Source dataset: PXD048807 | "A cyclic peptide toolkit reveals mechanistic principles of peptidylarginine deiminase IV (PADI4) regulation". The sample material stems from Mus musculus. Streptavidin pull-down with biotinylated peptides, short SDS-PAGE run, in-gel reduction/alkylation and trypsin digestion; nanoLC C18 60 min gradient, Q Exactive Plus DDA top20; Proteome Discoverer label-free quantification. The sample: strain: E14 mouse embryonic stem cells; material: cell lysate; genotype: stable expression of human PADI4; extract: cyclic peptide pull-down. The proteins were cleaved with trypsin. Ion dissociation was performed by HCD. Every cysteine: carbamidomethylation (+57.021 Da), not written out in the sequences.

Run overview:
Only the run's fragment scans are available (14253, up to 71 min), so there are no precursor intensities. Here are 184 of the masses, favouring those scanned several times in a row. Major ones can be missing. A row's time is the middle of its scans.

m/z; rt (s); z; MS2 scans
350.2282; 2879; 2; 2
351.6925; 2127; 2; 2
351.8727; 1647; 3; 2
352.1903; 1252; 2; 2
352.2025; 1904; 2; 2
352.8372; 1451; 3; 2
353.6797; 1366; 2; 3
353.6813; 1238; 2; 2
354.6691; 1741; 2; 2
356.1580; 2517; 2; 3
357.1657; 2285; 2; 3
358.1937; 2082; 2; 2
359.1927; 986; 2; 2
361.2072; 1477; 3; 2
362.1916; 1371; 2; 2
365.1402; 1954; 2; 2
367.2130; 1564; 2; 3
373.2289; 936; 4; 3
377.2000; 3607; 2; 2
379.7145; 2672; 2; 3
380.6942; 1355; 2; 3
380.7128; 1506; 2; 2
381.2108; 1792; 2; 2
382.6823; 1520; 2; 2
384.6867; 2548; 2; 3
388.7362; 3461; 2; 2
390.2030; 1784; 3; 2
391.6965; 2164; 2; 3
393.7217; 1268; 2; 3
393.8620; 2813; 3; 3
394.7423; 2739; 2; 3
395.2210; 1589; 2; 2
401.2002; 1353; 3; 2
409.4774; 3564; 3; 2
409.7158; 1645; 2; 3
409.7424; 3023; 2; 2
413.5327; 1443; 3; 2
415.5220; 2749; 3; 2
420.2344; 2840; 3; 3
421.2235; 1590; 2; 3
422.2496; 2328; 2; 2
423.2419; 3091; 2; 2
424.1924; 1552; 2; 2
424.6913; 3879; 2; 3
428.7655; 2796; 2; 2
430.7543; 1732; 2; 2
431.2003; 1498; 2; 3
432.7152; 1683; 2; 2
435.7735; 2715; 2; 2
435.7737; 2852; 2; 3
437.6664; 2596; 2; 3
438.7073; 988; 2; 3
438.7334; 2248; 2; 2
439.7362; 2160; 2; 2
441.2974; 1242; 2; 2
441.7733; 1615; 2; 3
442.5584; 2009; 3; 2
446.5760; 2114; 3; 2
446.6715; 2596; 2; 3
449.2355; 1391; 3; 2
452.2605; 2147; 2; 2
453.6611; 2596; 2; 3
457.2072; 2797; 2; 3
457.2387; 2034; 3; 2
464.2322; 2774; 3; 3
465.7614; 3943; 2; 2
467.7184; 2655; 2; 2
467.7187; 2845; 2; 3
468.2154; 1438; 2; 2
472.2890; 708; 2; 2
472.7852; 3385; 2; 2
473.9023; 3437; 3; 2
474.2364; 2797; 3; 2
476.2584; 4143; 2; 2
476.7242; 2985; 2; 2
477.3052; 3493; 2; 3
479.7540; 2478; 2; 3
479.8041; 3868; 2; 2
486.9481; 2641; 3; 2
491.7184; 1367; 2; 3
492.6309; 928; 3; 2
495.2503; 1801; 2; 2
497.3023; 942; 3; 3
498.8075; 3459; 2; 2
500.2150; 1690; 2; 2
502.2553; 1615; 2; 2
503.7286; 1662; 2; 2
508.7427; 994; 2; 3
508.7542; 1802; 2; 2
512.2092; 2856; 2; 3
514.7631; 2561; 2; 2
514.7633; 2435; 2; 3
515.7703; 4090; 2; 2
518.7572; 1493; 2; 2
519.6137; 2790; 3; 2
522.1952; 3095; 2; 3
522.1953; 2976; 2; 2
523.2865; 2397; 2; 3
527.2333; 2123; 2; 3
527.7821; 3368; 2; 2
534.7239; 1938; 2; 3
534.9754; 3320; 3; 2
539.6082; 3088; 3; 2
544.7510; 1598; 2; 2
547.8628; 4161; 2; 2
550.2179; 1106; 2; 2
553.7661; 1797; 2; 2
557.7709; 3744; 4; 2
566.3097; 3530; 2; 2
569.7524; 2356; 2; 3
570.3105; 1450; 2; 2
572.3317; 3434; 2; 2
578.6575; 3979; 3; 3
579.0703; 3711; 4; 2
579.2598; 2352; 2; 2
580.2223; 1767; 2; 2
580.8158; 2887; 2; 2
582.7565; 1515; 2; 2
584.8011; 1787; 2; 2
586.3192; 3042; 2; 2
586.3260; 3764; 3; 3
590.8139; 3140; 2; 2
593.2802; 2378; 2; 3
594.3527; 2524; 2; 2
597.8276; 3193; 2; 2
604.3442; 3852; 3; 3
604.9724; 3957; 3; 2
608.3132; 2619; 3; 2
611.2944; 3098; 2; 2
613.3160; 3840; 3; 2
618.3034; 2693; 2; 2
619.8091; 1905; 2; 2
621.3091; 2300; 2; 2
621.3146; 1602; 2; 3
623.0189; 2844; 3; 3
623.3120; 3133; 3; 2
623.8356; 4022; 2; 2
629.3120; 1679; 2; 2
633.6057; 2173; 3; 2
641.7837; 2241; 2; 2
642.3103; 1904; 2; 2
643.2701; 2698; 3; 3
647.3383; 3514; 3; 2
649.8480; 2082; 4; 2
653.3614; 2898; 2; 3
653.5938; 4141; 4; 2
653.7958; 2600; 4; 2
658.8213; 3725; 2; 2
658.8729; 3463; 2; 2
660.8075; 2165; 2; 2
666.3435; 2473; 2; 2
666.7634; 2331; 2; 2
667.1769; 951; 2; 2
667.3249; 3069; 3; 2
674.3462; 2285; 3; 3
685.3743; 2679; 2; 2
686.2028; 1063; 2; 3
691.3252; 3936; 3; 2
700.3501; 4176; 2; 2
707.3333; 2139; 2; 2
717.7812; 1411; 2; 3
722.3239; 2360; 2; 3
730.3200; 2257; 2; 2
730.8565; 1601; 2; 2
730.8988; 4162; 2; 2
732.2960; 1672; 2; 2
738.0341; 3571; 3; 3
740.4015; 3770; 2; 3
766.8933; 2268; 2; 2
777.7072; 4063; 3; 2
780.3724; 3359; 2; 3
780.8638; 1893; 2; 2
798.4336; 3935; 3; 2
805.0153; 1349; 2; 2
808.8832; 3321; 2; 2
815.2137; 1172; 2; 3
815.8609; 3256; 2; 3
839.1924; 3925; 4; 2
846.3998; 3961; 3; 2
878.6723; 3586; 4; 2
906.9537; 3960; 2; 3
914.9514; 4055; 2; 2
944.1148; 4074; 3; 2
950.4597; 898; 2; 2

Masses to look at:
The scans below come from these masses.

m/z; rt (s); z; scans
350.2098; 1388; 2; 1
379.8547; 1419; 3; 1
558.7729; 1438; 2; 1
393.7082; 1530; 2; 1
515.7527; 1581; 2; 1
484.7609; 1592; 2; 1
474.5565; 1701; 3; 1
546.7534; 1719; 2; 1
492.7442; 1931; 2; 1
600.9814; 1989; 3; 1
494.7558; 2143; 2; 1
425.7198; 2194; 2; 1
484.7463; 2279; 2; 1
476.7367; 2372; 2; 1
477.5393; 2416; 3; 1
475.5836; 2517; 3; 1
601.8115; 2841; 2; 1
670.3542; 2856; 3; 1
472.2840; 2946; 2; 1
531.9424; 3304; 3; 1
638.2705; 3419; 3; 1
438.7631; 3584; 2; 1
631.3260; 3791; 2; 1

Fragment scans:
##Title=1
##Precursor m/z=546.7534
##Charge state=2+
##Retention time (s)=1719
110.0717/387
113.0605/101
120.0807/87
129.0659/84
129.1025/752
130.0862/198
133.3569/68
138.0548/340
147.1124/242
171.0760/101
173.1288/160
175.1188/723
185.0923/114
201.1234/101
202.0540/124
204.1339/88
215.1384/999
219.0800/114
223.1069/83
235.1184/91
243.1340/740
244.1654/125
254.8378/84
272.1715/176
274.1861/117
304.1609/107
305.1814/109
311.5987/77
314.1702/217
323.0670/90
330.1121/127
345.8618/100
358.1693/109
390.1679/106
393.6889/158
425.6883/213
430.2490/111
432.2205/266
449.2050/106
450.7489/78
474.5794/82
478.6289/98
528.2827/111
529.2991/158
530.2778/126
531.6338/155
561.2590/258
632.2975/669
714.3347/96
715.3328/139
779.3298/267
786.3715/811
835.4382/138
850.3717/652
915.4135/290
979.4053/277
Assignments: y1 175.1188, y2 304.1609, y3 432.2205, y4 561.2590, y5 632.2975, y6 779.3298, y6++ 390.1679, y7 850.3717, y7++ 425.6883, y8 979.4053, b2 243.1340, b3 314.1702, y6-CH4SO 715.3328, y6-CH4SO++ 358.1693, y7-CH4SO 786.3715, y7-CH4SO++ 393.6889, y8-CH4SO 915.4135, a2 215.1384, int. AM[+15.9949] 219.0800
Putative peptide: IEAM[+15.9949]AEQER (99%)

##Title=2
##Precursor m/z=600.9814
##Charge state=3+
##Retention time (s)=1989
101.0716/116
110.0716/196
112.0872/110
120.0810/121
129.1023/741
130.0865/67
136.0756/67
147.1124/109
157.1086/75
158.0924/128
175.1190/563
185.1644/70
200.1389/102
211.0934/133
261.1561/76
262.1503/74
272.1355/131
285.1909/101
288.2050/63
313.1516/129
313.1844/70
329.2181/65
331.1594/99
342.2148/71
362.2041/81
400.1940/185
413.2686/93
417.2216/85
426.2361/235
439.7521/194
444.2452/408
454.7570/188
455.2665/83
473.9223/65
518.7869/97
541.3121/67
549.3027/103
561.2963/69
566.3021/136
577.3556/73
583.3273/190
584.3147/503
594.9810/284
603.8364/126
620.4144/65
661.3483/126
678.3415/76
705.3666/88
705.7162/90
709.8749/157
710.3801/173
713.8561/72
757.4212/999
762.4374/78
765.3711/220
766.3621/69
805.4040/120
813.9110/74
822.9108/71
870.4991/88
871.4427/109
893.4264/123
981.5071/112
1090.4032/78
Assignments: y1 175.1190, y2 262.1503, y5 549.3027, y6 678.3415, y7 765.3711, y8 893.4264, y15++ 822.9108, b2++ 157.1086, b8++ 454.7570, b9++ 518.7869, b13++ 713.8561, b15++ 813.9110, y1-NH3 158.0924, y6-NH3++ 331.1594, b5-NH3 577.3556, b7-NH3 762.4374, b15-NH3++ 805.4040, precursor-H2O+++ 594.9810, Q immonium 101.0716, R-NH3 immonium 112.0872
Putative peptide: RRPLAANEQSESSLSR (99%)
Probably co-isolated: DSKLPVAQSQK, 2+, precursor 600.83. Ions: y1 147.1124, y3 362.2041, b4 444.2452, y5 561.2963, y7 757.4212, y8 870.4991

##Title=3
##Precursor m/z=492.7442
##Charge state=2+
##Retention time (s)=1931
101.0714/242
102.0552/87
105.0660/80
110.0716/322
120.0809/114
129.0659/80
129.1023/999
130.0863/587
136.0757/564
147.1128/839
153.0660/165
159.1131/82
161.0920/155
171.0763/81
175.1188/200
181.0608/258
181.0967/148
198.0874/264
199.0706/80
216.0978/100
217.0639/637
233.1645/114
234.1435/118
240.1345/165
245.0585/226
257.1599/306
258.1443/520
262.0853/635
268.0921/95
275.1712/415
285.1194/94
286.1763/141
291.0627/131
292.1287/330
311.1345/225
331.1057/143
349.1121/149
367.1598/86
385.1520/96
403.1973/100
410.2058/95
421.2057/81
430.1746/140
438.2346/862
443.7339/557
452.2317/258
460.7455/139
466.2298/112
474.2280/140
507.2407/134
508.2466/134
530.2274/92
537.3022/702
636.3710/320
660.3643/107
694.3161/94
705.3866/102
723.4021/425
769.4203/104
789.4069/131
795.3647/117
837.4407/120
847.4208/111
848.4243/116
Assignments: y1 147.1128, y2 275.1712, y3 438.2346, y4 537.3022, y5 636.3710, y6 723.4021, y7 837.4407, b2 262.0853, y1-H2O 129.1023, y1-NH3 130.0863, y2-H2O 257.1599, y2-NH3 258.1443, y3-NH3 421.2057, y6-H2O 705.3866, b2-CH4SO 198.0874, b2-NH3 245.0585, b3-CH4SO 285.1194, b3-H2O 331.1057, b4-H2O 430.1746, b5-NH3 530.2274, precursor-CH4SO++ 460.7455, int. SVV 286.1763, int. YQ 292.1287, Q immonium 101.0714, Y immonium 136.0757
Putative peptide: M[+15.9949]NSVVYQK (99%)

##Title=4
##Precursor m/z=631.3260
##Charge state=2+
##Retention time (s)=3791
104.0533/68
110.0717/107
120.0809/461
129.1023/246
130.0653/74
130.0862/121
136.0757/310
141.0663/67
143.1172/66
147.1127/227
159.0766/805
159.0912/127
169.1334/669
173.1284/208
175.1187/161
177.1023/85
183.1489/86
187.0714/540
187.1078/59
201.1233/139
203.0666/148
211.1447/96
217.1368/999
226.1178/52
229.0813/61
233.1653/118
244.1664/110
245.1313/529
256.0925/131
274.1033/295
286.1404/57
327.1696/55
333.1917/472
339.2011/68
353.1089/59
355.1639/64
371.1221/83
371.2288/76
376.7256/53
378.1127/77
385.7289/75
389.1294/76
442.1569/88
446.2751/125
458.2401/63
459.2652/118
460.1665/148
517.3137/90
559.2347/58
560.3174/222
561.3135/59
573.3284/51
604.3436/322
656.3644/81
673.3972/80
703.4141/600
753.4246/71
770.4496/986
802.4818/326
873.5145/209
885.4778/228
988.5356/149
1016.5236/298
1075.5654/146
Assignments: y1 147.1127, y2 333.1917, y3 446.2751, y4 517.3137, y5 604.3436, y6 703.4141, y7 802.4818, y8 873.5145, y9 988.5356, y10 1075.5654, b2 187.0714, b3 274.1033, b4 389.1294, b5 460.1665, b6 559.2347, y1-H2O 129.1023, y1-NH3 130.0862, b3-H2O 256.0925, b4-H2O 371.1221, b5-H2O 442.1569, a2 159.0766, int. DAV 286.1404, int. VSAI 371.2288, int. SAIW 458.2401, W immonium 159.0912
Putative peptide: DASDAVVSAIWK (99%)

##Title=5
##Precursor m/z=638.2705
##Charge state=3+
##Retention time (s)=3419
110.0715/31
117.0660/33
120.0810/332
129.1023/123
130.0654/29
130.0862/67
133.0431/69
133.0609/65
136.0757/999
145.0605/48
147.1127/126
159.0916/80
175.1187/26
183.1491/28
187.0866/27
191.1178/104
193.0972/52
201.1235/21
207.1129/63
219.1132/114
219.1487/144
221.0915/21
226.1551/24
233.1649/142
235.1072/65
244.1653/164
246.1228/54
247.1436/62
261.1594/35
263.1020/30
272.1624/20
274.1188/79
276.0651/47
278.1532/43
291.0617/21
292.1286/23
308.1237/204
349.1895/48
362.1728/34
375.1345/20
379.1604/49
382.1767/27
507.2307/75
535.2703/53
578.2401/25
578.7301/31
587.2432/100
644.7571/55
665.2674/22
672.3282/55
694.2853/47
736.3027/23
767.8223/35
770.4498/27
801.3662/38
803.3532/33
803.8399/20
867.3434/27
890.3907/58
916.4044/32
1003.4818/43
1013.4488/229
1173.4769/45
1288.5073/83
Assignments: y1 147.1127, y2 278.1532, y3 349.1895, y4 535.2703, y5 672.3282, y6 801.3662, y7 916.4044, y8 1013.4488, y8++ 507.2307, y9 1173.4769, y9++ 587.2432, y10 1288.5073, y10++ 644.7571, y11++ 694.2853, y12++ 767.8223, b2 145.0605, b3 308.1237, b4 379.1604, y1-H2O 129.1023, y1-NH3 130.0862, y9-H2O++ 578.2401, y9-NH3++ 578.7301, a2 117.0660, int. AF-CO 191.1178, int. GY-CO 193.0972, int. YA-CO 207.1129, int. AF 219.1132, int. FV-CO 219.1487, int. GY 221.0915, int. YA 235.1072, int. FV 247.1436, int. DC 276.0651, int. GYA 292.1286, int. FVD 362.1728, int. VDC 375.1345, int. YAF 382.1767, int. PDEHW 665.2674, int. PDEHWA 736.3027, H immonium 110.0715, F immonium 120.0810, C(cam) immonium 133.0431, Y immonium 136.0757, W immonium 159.0916
Putative peptide: SGYAFVDCPDEHWAMK (99%)

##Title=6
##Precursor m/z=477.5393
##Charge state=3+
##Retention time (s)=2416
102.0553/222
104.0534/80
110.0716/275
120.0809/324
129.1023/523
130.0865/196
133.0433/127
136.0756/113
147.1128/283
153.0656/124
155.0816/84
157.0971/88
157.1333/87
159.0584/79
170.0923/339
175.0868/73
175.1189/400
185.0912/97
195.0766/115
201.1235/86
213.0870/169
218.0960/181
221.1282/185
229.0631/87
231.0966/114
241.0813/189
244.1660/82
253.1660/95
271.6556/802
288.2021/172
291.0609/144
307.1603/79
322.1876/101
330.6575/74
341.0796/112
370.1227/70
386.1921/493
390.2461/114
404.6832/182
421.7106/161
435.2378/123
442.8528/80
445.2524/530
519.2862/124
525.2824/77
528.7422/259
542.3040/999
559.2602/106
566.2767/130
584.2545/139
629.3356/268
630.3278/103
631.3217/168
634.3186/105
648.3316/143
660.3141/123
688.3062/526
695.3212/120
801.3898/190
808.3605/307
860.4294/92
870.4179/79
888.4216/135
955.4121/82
Assignments: y1 147.1128, y3 390.2461, y4 519.2862, y5 648.3316, y6 808.3605, y6++ 404.6832, y8++ 528.7422, y1-H2O 129.1023, y1-NH3 130.0865, y9-H2O++ 584.2545, b2-NH3 229.0631, a2 218.0960, E immonium 102.0553, M immonium 104.0534, F immonium 120.0809, C(cam) immonium 133.0433
Putative peptide: NMETFCEESRK (99%)

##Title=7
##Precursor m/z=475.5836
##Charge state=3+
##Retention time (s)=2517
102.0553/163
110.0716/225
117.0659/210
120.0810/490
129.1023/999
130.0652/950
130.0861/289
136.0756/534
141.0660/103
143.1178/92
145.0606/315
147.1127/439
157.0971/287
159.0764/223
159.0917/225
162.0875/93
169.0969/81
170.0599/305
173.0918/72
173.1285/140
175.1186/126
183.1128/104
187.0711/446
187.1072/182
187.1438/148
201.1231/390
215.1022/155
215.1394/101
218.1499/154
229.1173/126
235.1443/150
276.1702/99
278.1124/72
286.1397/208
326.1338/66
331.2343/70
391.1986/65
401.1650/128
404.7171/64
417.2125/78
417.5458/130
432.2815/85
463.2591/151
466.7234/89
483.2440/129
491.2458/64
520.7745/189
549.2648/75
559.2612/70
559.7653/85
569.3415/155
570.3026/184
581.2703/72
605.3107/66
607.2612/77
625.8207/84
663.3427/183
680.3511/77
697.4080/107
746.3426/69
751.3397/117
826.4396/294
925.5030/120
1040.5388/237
Assignments: y1 147.1127, y2 218.1499, y3 331.2343, y4 432.2815, y5 569.3415, y7 826.4396, y8 925.5030, y8++ 463.2591, y9 1040.5388, y9++ 520.7745, y10++ 570.3026, y12++ 663.3427, b2 157.0971, b3 286.1397, y1-NH3 130.0861, y2-NH3 201.1231, y5-H2O++ 276.1702, y7-H2O++ 404.7171, y11-H2O++ 625.8207, a2 129.1023, int. GE-CO 159.0764, int. GE 187.0711, int. VD-CO 187.1072, int. TL-CO 187.1438, int. VD 215.1022, int. TL 215.1394, int. EV 229.1173, int. GEVD 401.1650, E immonium 102.0553, H immonium 110.0716
Putative peptide: VGEVDVEQHTLAK (99%)

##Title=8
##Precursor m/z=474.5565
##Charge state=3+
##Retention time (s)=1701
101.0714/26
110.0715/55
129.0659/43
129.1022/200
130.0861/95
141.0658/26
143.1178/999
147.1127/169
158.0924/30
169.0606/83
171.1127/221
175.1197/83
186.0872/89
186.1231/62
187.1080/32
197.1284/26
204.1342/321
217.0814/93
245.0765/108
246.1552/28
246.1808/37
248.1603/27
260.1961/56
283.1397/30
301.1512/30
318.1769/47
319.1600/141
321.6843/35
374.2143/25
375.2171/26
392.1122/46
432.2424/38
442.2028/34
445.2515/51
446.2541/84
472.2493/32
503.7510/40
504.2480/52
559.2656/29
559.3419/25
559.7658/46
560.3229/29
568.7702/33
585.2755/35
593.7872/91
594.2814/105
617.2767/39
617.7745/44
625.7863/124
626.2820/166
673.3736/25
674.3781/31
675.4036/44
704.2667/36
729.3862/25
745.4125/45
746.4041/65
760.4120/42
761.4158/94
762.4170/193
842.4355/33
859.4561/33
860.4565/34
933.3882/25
Assignments: y1 147.1127, y2 204.1342, y3 319.1600, y4 432.2424, y7 746.4041, y8 860.4565, y9++ 504.2480, y10++ 568.7702, y11++ 626.2820, b2 171.1127, y1-H2O 129.1022, y1-NH3 130.0861, y2-H2O 186.1231, y2-NH3 187.1080, y3-H2O 301.1512, y7-NH3 729.3862, y8-H2O 842.4355, y9-CH4SO++ 472.2493, y10-H2O++ 559.7658, y11-CH4SO++ 594.2814, y11-H2O++ 617.2767, y11-NH3++ 617.7745, a2 143.1178, int. DE-CO 217.0814, int. DE 245.0765, int. DEM[+15.9949] 392.1122
Putative peptide: AVDEM[+15.9949]NGKELN[+0.9840]GK (95%)

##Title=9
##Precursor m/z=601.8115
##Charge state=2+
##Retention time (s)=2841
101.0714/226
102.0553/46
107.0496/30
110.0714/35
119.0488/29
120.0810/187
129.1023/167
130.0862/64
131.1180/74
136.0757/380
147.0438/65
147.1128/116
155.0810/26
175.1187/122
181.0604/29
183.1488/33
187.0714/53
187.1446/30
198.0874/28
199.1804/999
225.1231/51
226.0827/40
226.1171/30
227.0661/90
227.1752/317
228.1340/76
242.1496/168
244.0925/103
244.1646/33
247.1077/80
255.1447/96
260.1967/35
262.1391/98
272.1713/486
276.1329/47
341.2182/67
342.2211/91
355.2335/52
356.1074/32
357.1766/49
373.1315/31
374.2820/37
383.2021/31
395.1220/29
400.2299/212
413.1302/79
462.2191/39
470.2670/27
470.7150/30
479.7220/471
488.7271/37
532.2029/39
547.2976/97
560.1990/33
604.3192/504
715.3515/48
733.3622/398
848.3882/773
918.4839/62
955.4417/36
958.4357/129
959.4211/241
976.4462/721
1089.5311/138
Assignments: y1 175.1187, y2 272.1713, y3 400.2299, y4 547.2976, y5 604.3192, y6 733.3622, y7 848.3882, y8 976.4462, y8++ 488.7271, y9 1089.5311, b2 227.1752, b3 355.2335, y2-NH3 255.1447, y3-NH3 383.2021, y6-H2O 715.3515, y8-H2O 958.4357, y8-NH3 959.4211, y8-H2O++ 479.7220, a2 199.1804, int. EG 187.0714, int. QP 226.1171, int. LQ 242.1496, int. QD 244.0925, int. FQ 276.1329, int. LQD 357.1766, Q immonium 101.0714, E immonium 102.0553, F immonium 120.0810
Putative peptide: ILQDEGFQPR (99%)

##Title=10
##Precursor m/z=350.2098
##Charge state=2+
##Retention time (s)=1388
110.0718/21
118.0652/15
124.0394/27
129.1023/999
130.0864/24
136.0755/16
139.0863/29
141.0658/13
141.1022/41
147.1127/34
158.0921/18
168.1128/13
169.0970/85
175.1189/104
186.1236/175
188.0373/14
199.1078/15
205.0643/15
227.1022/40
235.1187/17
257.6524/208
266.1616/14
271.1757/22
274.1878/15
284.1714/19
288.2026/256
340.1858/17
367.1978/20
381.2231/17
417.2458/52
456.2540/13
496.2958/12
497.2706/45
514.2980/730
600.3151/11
Assignments: y1 147.1127, y5 514.2980, y5++ 257.6524, b2 186.1236, b5 456.2540, y1-H2O 129.1023, y1-NH3 130.0864, y5-NH3 497.2706, b2-H2O 168.1128, b2-NH3 169.0970
Putative peptide: KGAQAPK (35%); alternatively GKAQAPK (25%); alternatively other (40%)
The peaks leave doubt about the order of one residue pair.

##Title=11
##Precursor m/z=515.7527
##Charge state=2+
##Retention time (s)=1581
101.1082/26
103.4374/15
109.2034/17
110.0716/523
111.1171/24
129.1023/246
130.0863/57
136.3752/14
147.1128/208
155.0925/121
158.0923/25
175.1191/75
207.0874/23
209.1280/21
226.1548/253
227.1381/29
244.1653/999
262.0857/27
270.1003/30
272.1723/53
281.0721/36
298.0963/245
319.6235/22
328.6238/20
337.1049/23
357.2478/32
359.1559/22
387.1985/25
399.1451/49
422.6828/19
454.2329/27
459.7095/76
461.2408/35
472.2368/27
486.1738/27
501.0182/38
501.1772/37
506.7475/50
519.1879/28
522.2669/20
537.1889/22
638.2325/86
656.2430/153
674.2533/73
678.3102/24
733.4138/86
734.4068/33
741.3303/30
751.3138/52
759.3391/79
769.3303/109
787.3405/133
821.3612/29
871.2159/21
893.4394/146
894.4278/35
Assignments: y1 147.1128, y2 244.1653, y3 357.2478, y7 733.4138, y8 893.4394, b2 298.0963, b3 399.1451, b4 486.1738, b6 674.2533, b7 787.3405, y1-H2O 129.1023, y1-NH3 130.0863, y2-H2O 226.1548, y2-NH3 227.1381, b6-H2O 656.2430, b6-H2O++ 328.6238, b7-H2O 769.3303, a2 270.1003, precursor-H2O++ 506.7475, int. CT 262.0857, K immonium 101.1082, H immonium 110.0716
Putative peptide: HCTSSTLPK (99%)

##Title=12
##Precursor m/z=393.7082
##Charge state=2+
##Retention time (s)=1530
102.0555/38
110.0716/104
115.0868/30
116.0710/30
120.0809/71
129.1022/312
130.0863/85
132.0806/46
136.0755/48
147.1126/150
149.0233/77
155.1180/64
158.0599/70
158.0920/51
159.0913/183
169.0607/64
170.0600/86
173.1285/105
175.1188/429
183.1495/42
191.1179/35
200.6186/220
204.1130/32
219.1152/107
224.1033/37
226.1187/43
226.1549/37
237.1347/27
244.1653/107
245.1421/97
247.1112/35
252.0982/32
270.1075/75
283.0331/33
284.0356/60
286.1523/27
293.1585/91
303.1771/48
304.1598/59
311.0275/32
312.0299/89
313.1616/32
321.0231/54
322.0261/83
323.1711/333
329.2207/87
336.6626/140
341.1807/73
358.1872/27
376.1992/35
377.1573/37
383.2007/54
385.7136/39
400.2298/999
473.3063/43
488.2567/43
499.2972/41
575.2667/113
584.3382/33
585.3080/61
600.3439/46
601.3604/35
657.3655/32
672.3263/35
Assignments: y1 175.1188, y2 303.1771, y3 400.2298, y4 499.2972, y5 600.3439, y6 657.3655, y1-NH3 158.0920, y2-NH3 286.1523, y3-NH3 383.2007, b2-H2O 169.0607, b3-H2O 270.1075, a1 102.0555
Putative peptide: EGTVPQR (99%)

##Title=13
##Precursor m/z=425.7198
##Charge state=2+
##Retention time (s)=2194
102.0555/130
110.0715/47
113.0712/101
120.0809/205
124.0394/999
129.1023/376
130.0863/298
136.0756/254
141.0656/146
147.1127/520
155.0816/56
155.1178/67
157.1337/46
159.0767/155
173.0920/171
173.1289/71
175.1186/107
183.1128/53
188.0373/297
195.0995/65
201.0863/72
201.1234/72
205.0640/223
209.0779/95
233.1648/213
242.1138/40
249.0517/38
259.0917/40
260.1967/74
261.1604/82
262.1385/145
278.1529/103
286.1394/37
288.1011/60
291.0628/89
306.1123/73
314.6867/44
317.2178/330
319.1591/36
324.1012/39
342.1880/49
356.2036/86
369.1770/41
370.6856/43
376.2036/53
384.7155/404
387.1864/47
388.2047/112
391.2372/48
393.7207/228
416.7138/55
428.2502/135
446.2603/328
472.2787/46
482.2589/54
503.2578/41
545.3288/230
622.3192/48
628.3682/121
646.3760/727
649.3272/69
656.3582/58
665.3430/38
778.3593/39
Assignments: y1 147.1127, y2 260.1967, y3 317.2178, y4 446.2603, y5 545.3288, y6 646.3760, b2 205.0640, b3 306.1123, y1-H2O 129.1023, y1-NH3 130.0863, y4-H2O 428.2502, y6-H2O 628.3682, y6-H2O++ 314.6867, y7-H2O++ 388.2047, b2-CH4SO 141.0656, b3-CH4SO 242.1138, b3-H2O 288.1011, precursor-CH4SO++ 393.7207, precursor-H2O++ 416.7138, int. VEG 286.1394, int. TVEG 387.1864, E immonium 102.0555
Putative peptide: GM[+15.9949]TVEGLK (99%)

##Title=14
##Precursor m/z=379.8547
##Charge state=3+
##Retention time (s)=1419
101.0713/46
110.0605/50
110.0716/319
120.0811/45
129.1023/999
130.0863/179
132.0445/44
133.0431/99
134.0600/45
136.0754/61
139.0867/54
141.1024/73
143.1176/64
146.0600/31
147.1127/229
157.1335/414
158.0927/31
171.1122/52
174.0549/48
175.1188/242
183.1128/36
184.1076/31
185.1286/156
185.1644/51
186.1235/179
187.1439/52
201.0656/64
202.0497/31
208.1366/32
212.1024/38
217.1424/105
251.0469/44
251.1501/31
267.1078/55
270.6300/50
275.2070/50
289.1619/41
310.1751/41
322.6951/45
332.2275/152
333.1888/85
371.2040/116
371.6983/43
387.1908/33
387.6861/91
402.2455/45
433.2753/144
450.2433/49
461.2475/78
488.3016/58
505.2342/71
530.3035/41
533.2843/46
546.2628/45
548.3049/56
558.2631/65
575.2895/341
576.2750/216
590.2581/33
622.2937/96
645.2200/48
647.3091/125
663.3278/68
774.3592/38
Assignments: y1 147.1127, y2 275.2070, y3 332.2275, y4 433.2753, y4++ 217.1424, y5 548.3049, y6 663.3278, y8++ 505.2342, b4 590.2581, y1-H2O 129.1023, y1-NH3 130.0863, y4-H2O++ 208.1366, y7-NH3 774.3592, y7-H2O++ 387.1908, y7-NH3++ 387.6861, Q immonium 101.0713
Putative peptide: KW[+31.9898]QDDTGKK (90%)

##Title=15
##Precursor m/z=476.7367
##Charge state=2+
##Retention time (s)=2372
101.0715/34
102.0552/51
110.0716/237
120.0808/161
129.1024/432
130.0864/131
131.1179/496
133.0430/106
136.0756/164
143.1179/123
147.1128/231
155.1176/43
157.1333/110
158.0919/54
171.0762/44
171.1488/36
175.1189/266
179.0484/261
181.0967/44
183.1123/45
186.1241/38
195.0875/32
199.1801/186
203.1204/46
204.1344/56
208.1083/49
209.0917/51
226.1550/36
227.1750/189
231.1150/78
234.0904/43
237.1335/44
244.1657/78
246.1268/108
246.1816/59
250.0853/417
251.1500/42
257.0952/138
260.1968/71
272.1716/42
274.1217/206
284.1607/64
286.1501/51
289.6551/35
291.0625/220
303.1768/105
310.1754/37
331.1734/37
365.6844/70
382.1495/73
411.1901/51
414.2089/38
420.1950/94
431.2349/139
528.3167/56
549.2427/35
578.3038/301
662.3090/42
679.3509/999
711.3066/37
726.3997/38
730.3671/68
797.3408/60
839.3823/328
Assignments: y1 175.1189, y2 303.1768, y3 431.2349, y4 578.3038, y4++ 289.6551, y5 679.3509, y6 839.3823, y6++ 420.1950, b2 274.1217, y1-NH3 158.0919, y2-NH3 286.1501, y3-NH3 414.2089, y5-H2O++ 331.1734, y6-H2O++ 411.1901, a2 246.1268, Q immonium 101.0715, F immonium 120.0808, C(cam) immonium 133.0430
Putative peptide: LCTFQQR (99%)

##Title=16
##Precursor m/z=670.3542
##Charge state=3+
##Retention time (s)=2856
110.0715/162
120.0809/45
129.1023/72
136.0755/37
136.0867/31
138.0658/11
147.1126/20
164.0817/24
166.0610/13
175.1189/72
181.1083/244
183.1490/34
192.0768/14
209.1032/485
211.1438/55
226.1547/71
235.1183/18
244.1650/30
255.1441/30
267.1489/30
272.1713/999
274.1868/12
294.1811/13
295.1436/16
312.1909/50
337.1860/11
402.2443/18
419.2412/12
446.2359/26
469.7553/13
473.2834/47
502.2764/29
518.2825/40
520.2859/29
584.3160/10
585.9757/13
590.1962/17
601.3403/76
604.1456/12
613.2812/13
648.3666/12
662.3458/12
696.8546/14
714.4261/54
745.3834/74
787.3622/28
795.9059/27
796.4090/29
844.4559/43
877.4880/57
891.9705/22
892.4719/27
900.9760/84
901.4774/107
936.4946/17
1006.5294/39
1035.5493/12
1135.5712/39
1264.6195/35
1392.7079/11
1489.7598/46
Assignments: y1 175.1189, y2 274.1868, y3 402.2443, y4 473.2834, y5 601.3403, y6 714.4261, y7 877.4880, y8 1006.5294, y9 1135.5712, y10 1264.6195, y11 1392.7079, y11++ 696.8546, y12 1489.7598, y12++ 745.3834, y13++ 795.9059, y15++ 900.9760, y16++ 936.4946, b2 209.1032, b4 419.2412, b5 520.2859, y5-NH3 584.3160, y15-H2O++ 891.9705, b5-H2O 502.2764, a2 181.1083, int. PL-CO 183.1490, int. PL 211.1438, int. PK 226.1547, int. PLT-H2O 294.1811, int. PLT 312.1909, int. PKEEE 613.2812, H immonium 110.0715, Y immonium 136.0755, y13++ M+1 796.4090, y15-H2O++ M+1 892.4719, y15++ M+1 901.4774
Putative peptide: HAPLTPKEEEYLQAQVR (99%)

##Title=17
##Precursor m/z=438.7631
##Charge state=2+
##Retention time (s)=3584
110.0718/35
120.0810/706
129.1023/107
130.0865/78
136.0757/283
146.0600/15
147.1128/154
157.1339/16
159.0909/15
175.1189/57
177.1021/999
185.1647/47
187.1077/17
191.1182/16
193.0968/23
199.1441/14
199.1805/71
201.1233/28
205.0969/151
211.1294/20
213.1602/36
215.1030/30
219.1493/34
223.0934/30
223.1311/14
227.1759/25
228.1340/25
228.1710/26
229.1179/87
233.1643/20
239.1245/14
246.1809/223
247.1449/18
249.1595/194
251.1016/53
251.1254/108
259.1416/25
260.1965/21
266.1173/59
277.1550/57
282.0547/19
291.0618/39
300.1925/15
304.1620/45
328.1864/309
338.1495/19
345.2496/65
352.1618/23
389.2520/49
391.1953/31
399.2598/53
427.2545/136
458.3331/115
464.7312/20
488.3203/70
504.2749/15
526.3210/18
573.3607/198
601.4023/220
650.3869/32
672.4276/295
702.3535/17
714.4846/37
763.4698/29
Assignments: y1 147.1128, y2 246.1809, y3 345.2496, y4 458.3331, y5 573.3607, y6 672.4276, b2 205.0969, b3 304.1620, y1-H2O 129.1023, y1-NH3 130.0865, y2-H2O 228.1710, a2 177.1021, int. LV-CO 185.1647, int. VD-CO 187.1077, int. VV 199.1441, int. DL-CO 201.1233, int. LV 213.1602, int. VD 215.1030, int. FV-CO 219.1493, int. DL 229.1179, int. FV 247.1449, int. VDL 328.1864, int. VDLV 427.2545, F immonium 120.0810
Putative peptide: GFVDLVVK (99%)

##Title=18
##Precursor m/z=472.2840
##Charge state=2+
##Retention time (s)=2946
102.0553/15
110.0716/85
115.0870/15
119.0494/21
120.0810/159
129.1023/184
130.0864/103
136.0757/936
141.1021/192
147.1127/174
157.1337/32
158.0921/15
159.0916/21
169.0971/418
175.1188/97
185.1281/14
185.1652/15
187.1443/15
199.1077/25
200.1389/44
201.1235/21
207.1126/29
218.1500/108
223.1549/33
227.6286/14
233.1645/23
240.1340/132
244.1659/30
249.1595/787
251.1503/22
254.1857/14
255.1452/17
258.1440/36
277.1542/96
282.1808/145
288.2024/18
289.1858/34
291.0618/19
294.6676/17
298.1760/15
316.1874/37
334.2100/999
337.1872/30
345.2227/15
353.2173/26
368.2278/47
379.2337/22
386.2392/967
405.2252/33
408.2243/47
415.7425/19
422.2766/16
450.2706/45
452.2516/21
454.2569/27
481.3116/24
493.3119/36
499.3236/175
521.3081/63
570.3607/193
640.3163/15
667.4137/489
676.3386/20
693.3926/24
Assignments: y1 147.1127, y2 218.1500, y3 289.1858, y4 386.2392, y5 499.3236, y6 570.3607, y7 667.4137, y7++ 334.2100, y8++ 415.7425, b2 277.1542, y1-H2O 129.1023, y1-NH3 130.0864, y2-H2O 200.1389, y2-NH3 201.1235, y4-H2O 368.2278, a2 249.1595, int. PA-CO 141.1021, int. AI-CO 157.1337, int. PA 169.0971, int. AI 185.1281, int. PAA 240.1340, int. PAI 282.1808, int. AIPA 353.2173, int. PAIP 379.2337, int. PAIPA 450.2706, int. PAIPAA 521.3081, Y immonium 136.0757
Putative peptide: LYPAIPAAK (99%)

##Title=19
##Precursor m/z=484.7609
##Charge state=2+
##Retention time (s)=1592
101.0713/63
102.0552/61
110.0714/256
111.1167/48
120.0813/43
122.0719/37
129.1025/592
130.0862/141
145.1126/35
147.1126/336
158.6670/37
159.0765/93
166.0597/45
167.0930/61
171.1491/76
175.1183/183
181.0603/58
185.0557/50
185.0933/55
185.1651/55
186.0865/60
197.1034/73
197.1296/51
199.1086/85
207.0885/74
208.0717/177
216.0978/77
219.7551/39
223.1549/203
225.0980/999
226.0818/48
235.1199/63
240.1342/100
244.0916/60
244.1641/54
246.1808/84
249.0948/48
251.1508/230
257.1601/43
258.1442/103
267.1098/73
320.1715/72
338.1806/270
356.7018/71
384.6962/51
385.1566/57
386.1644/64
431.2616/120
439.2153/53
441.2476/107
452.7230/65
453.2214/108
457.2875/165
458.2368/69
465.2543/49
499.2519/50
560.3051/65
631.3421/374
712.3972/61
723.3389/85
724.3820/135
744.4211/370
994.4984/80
Assignments: y1 147.1126, y2 246.1808, y4 431.2616, y5 560.3051, y6 631.3421, y7 744.4211, y8++ 441.2476, b2 225.0980, b3 338.1806, b7 723.3389, y1-H2O 129.1025, y1-NH3 130.0862, b2-H2O 207.0885, b3-H2O 320.1715, a2 197.1034, int. GQ 186.0865, int. HL-CO 223.1549, int. HL 251.1508, int. AEGQ 386.1644, Q immonium 101.0713, E immonium 102.0552, H immonium 110.0714
Putative peptide: SHLAEGQVK (99%)

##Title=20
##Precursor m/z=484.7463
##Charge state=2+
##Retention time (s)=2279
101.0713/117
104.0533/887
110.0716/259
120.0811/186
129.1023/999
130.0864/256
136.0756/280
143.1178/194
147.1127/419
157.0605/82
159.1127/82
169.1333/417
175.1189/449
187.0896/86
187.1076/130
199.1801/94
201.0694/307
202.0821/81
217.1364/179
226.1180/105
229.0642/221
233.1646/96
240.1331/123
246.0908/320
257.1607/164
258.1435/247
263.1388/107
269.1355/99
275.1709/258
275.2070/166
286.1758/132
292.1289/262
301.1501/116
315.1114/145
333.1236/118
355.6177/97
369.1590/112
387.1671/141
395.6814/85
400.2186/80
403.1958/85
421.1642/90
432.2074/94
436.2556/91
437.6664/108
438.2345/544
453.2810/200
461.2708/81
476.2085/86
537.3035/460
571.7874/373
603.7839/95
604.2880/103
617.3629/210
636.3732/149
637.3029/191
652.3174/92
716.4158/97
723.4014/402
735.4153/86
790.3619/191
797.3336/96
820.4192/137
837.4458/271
Against scan 3, the neutral mass is about 16.00 Da lighter. Shared peaks include scan 3's y1, y2, y3, y4, y5, y6 and y7. Shifted by that mass: that scan's b2 to 246.0908.
Assignments: y1 147.1127, y2 275.1709, y3 438.2345, y4 537.3035, y5 636.3732, y6 723.4014, y7 837.4458, b2 246.0908, b3 333.1236, y1-H2O 129.1023, y1-NH3 130.0864, y2-H2O 257.1607, y2-NH3 258.1435, y7-NH3 820.4192, b2-NH3 229.0642, b3-H2O 315.1114, int. SVV 286.1758, int. NSV 301.1501, int. NSVV 400.2186, Q immonium 101.0713, M immonium 104.0533, Y immonium 136.0756
Putative peptide: MNSVVYQK (99%)

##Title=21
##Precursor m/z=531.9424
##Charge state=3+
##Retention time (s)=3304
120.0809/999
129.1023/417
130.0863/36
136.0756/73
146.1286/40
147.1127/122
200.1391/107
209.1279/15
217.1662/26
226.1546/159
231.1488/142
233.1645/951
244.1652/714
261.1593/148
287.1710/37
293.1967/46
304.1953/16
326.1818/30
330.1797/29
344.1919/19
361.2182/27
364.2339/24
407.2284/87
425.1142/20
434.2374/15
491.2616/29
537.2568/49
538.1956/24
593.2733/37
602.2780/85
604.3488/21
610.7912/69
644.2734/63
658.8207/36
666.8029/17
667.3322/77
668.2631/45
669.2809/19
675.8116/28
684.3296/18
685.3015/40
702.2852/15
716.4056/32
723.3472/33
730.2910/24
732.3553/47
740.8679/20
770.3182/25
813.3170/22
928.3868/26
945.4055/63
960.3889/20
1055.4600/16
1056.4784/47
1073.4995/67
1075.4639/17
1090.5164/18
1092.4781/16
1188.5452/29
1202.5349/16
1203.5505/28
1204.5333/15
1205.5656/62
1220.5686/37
Assignments: no assignments
Putative peptide: unidentified

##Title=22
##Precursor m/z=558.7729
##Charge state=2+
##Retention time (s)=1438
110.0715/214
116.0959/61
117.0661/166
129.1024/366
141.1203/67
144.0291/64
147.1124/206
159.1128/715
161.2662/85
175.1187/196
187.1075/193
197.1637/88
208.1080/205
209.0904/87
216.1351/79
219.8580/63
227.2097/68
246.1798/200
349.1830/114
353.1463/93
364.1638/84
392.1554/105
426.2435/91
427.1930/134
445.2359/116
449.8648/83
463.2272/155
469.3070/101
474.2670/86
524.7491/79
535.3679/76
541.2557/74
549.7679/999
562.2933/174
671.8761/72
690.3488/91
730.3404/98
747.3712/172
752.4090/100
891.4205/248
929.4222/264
Assignments: y1 175.1187, y3 349.1830, y4 463.2272, y5 562.2933, y6 690.3488, y7 747.3712, y9 891.4205, b5 427.1930, y7-NH3 730.3404, b2-H2O 208.1080, b2-NH3 209.0904, b4-NH3 353.1463, precursor-H2O++ 549.7679
Putative peptide: QPGSGQVNSSR (99%)

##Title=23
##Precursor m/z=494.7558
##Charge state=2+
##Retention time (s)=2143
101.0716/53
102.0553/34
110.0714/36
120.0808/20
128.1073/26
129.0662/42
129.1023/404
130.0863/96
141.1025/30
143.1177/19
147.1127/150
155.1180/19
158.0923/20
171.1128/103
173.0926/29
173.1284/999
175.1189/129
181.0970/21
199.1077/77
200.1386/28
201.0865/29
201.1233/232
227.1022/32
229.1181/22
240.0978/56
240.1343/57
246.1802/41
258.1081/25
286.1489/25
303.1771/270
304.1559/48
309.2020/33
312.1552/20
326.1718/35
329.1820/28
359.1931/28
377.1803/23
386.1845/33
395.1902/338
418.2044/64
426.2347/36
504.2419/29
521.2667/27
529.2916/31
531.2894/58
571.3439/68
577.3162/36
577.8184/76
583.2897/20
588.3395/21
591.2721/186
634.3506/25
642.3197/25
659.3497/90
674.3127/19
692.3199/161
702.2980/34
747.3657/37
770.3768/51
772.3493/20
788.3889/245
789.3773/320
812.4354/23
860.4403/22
Assignments: y1 175.1189, y2 303.1771, y3 418.2044, y4 531.2894, y5 659.3497, y6 788.3889, b2 201.1233, y1-NH3 158.0923, y2-NH3 286.1489, y5-NH3 642.3197, y6-H2O 770.3768, y6-NH3++ 386.1845, b3-H2O 312.1552, a2 173.1284, int. VE 229.1181, int. EQ-H2O 240.0978, int. EQ 258.1081, Q immonium 101.0716, E immonium 102.0553
Putative peptide: TVEQLDQR (99%)

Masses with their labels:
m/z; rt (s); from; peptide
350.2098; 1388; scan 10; KGAQAPK (only a guess)
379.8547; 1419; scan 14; KW[+31.9898]QDDTGKK
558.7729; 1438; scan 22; QPGSGQVNSSR
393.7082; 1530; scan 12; EGTVPQR
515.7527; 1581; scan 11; HCTSSTLPK
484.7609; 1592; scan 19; SHLAEGQVK
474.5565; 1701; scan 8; AVDEM[+15.9949]NGKELN[+0.9840]GK
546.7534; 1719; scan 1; IEAM[+15.9949]AEQER
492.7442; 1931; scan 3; M[+15.9949]NSVVYQK
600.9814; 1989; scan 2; RRPLAANEQSESSLSR
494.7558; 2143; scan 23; TVEQLDQR
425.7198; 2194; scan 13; GM[+15.9949]TVEGLK
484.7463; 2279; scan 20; MNSVVYQK
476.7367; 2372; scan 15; LCTFQQR
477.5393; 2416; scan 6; NMETFCEESRK
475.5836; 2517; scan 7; VGEVDVEQHTLAK
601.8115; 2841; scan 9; ILQDEGFQPR
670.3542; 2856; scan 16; HAPLTPKEEEYLQAQVR
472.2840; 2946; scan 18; LYPAIPAAK
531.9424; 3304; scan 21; unknown
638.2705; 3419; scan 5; SGYAFVDCPDEHWAMK
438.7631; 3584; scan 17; GFVDLVVK
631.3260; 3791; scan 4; DASDAVVSAIWK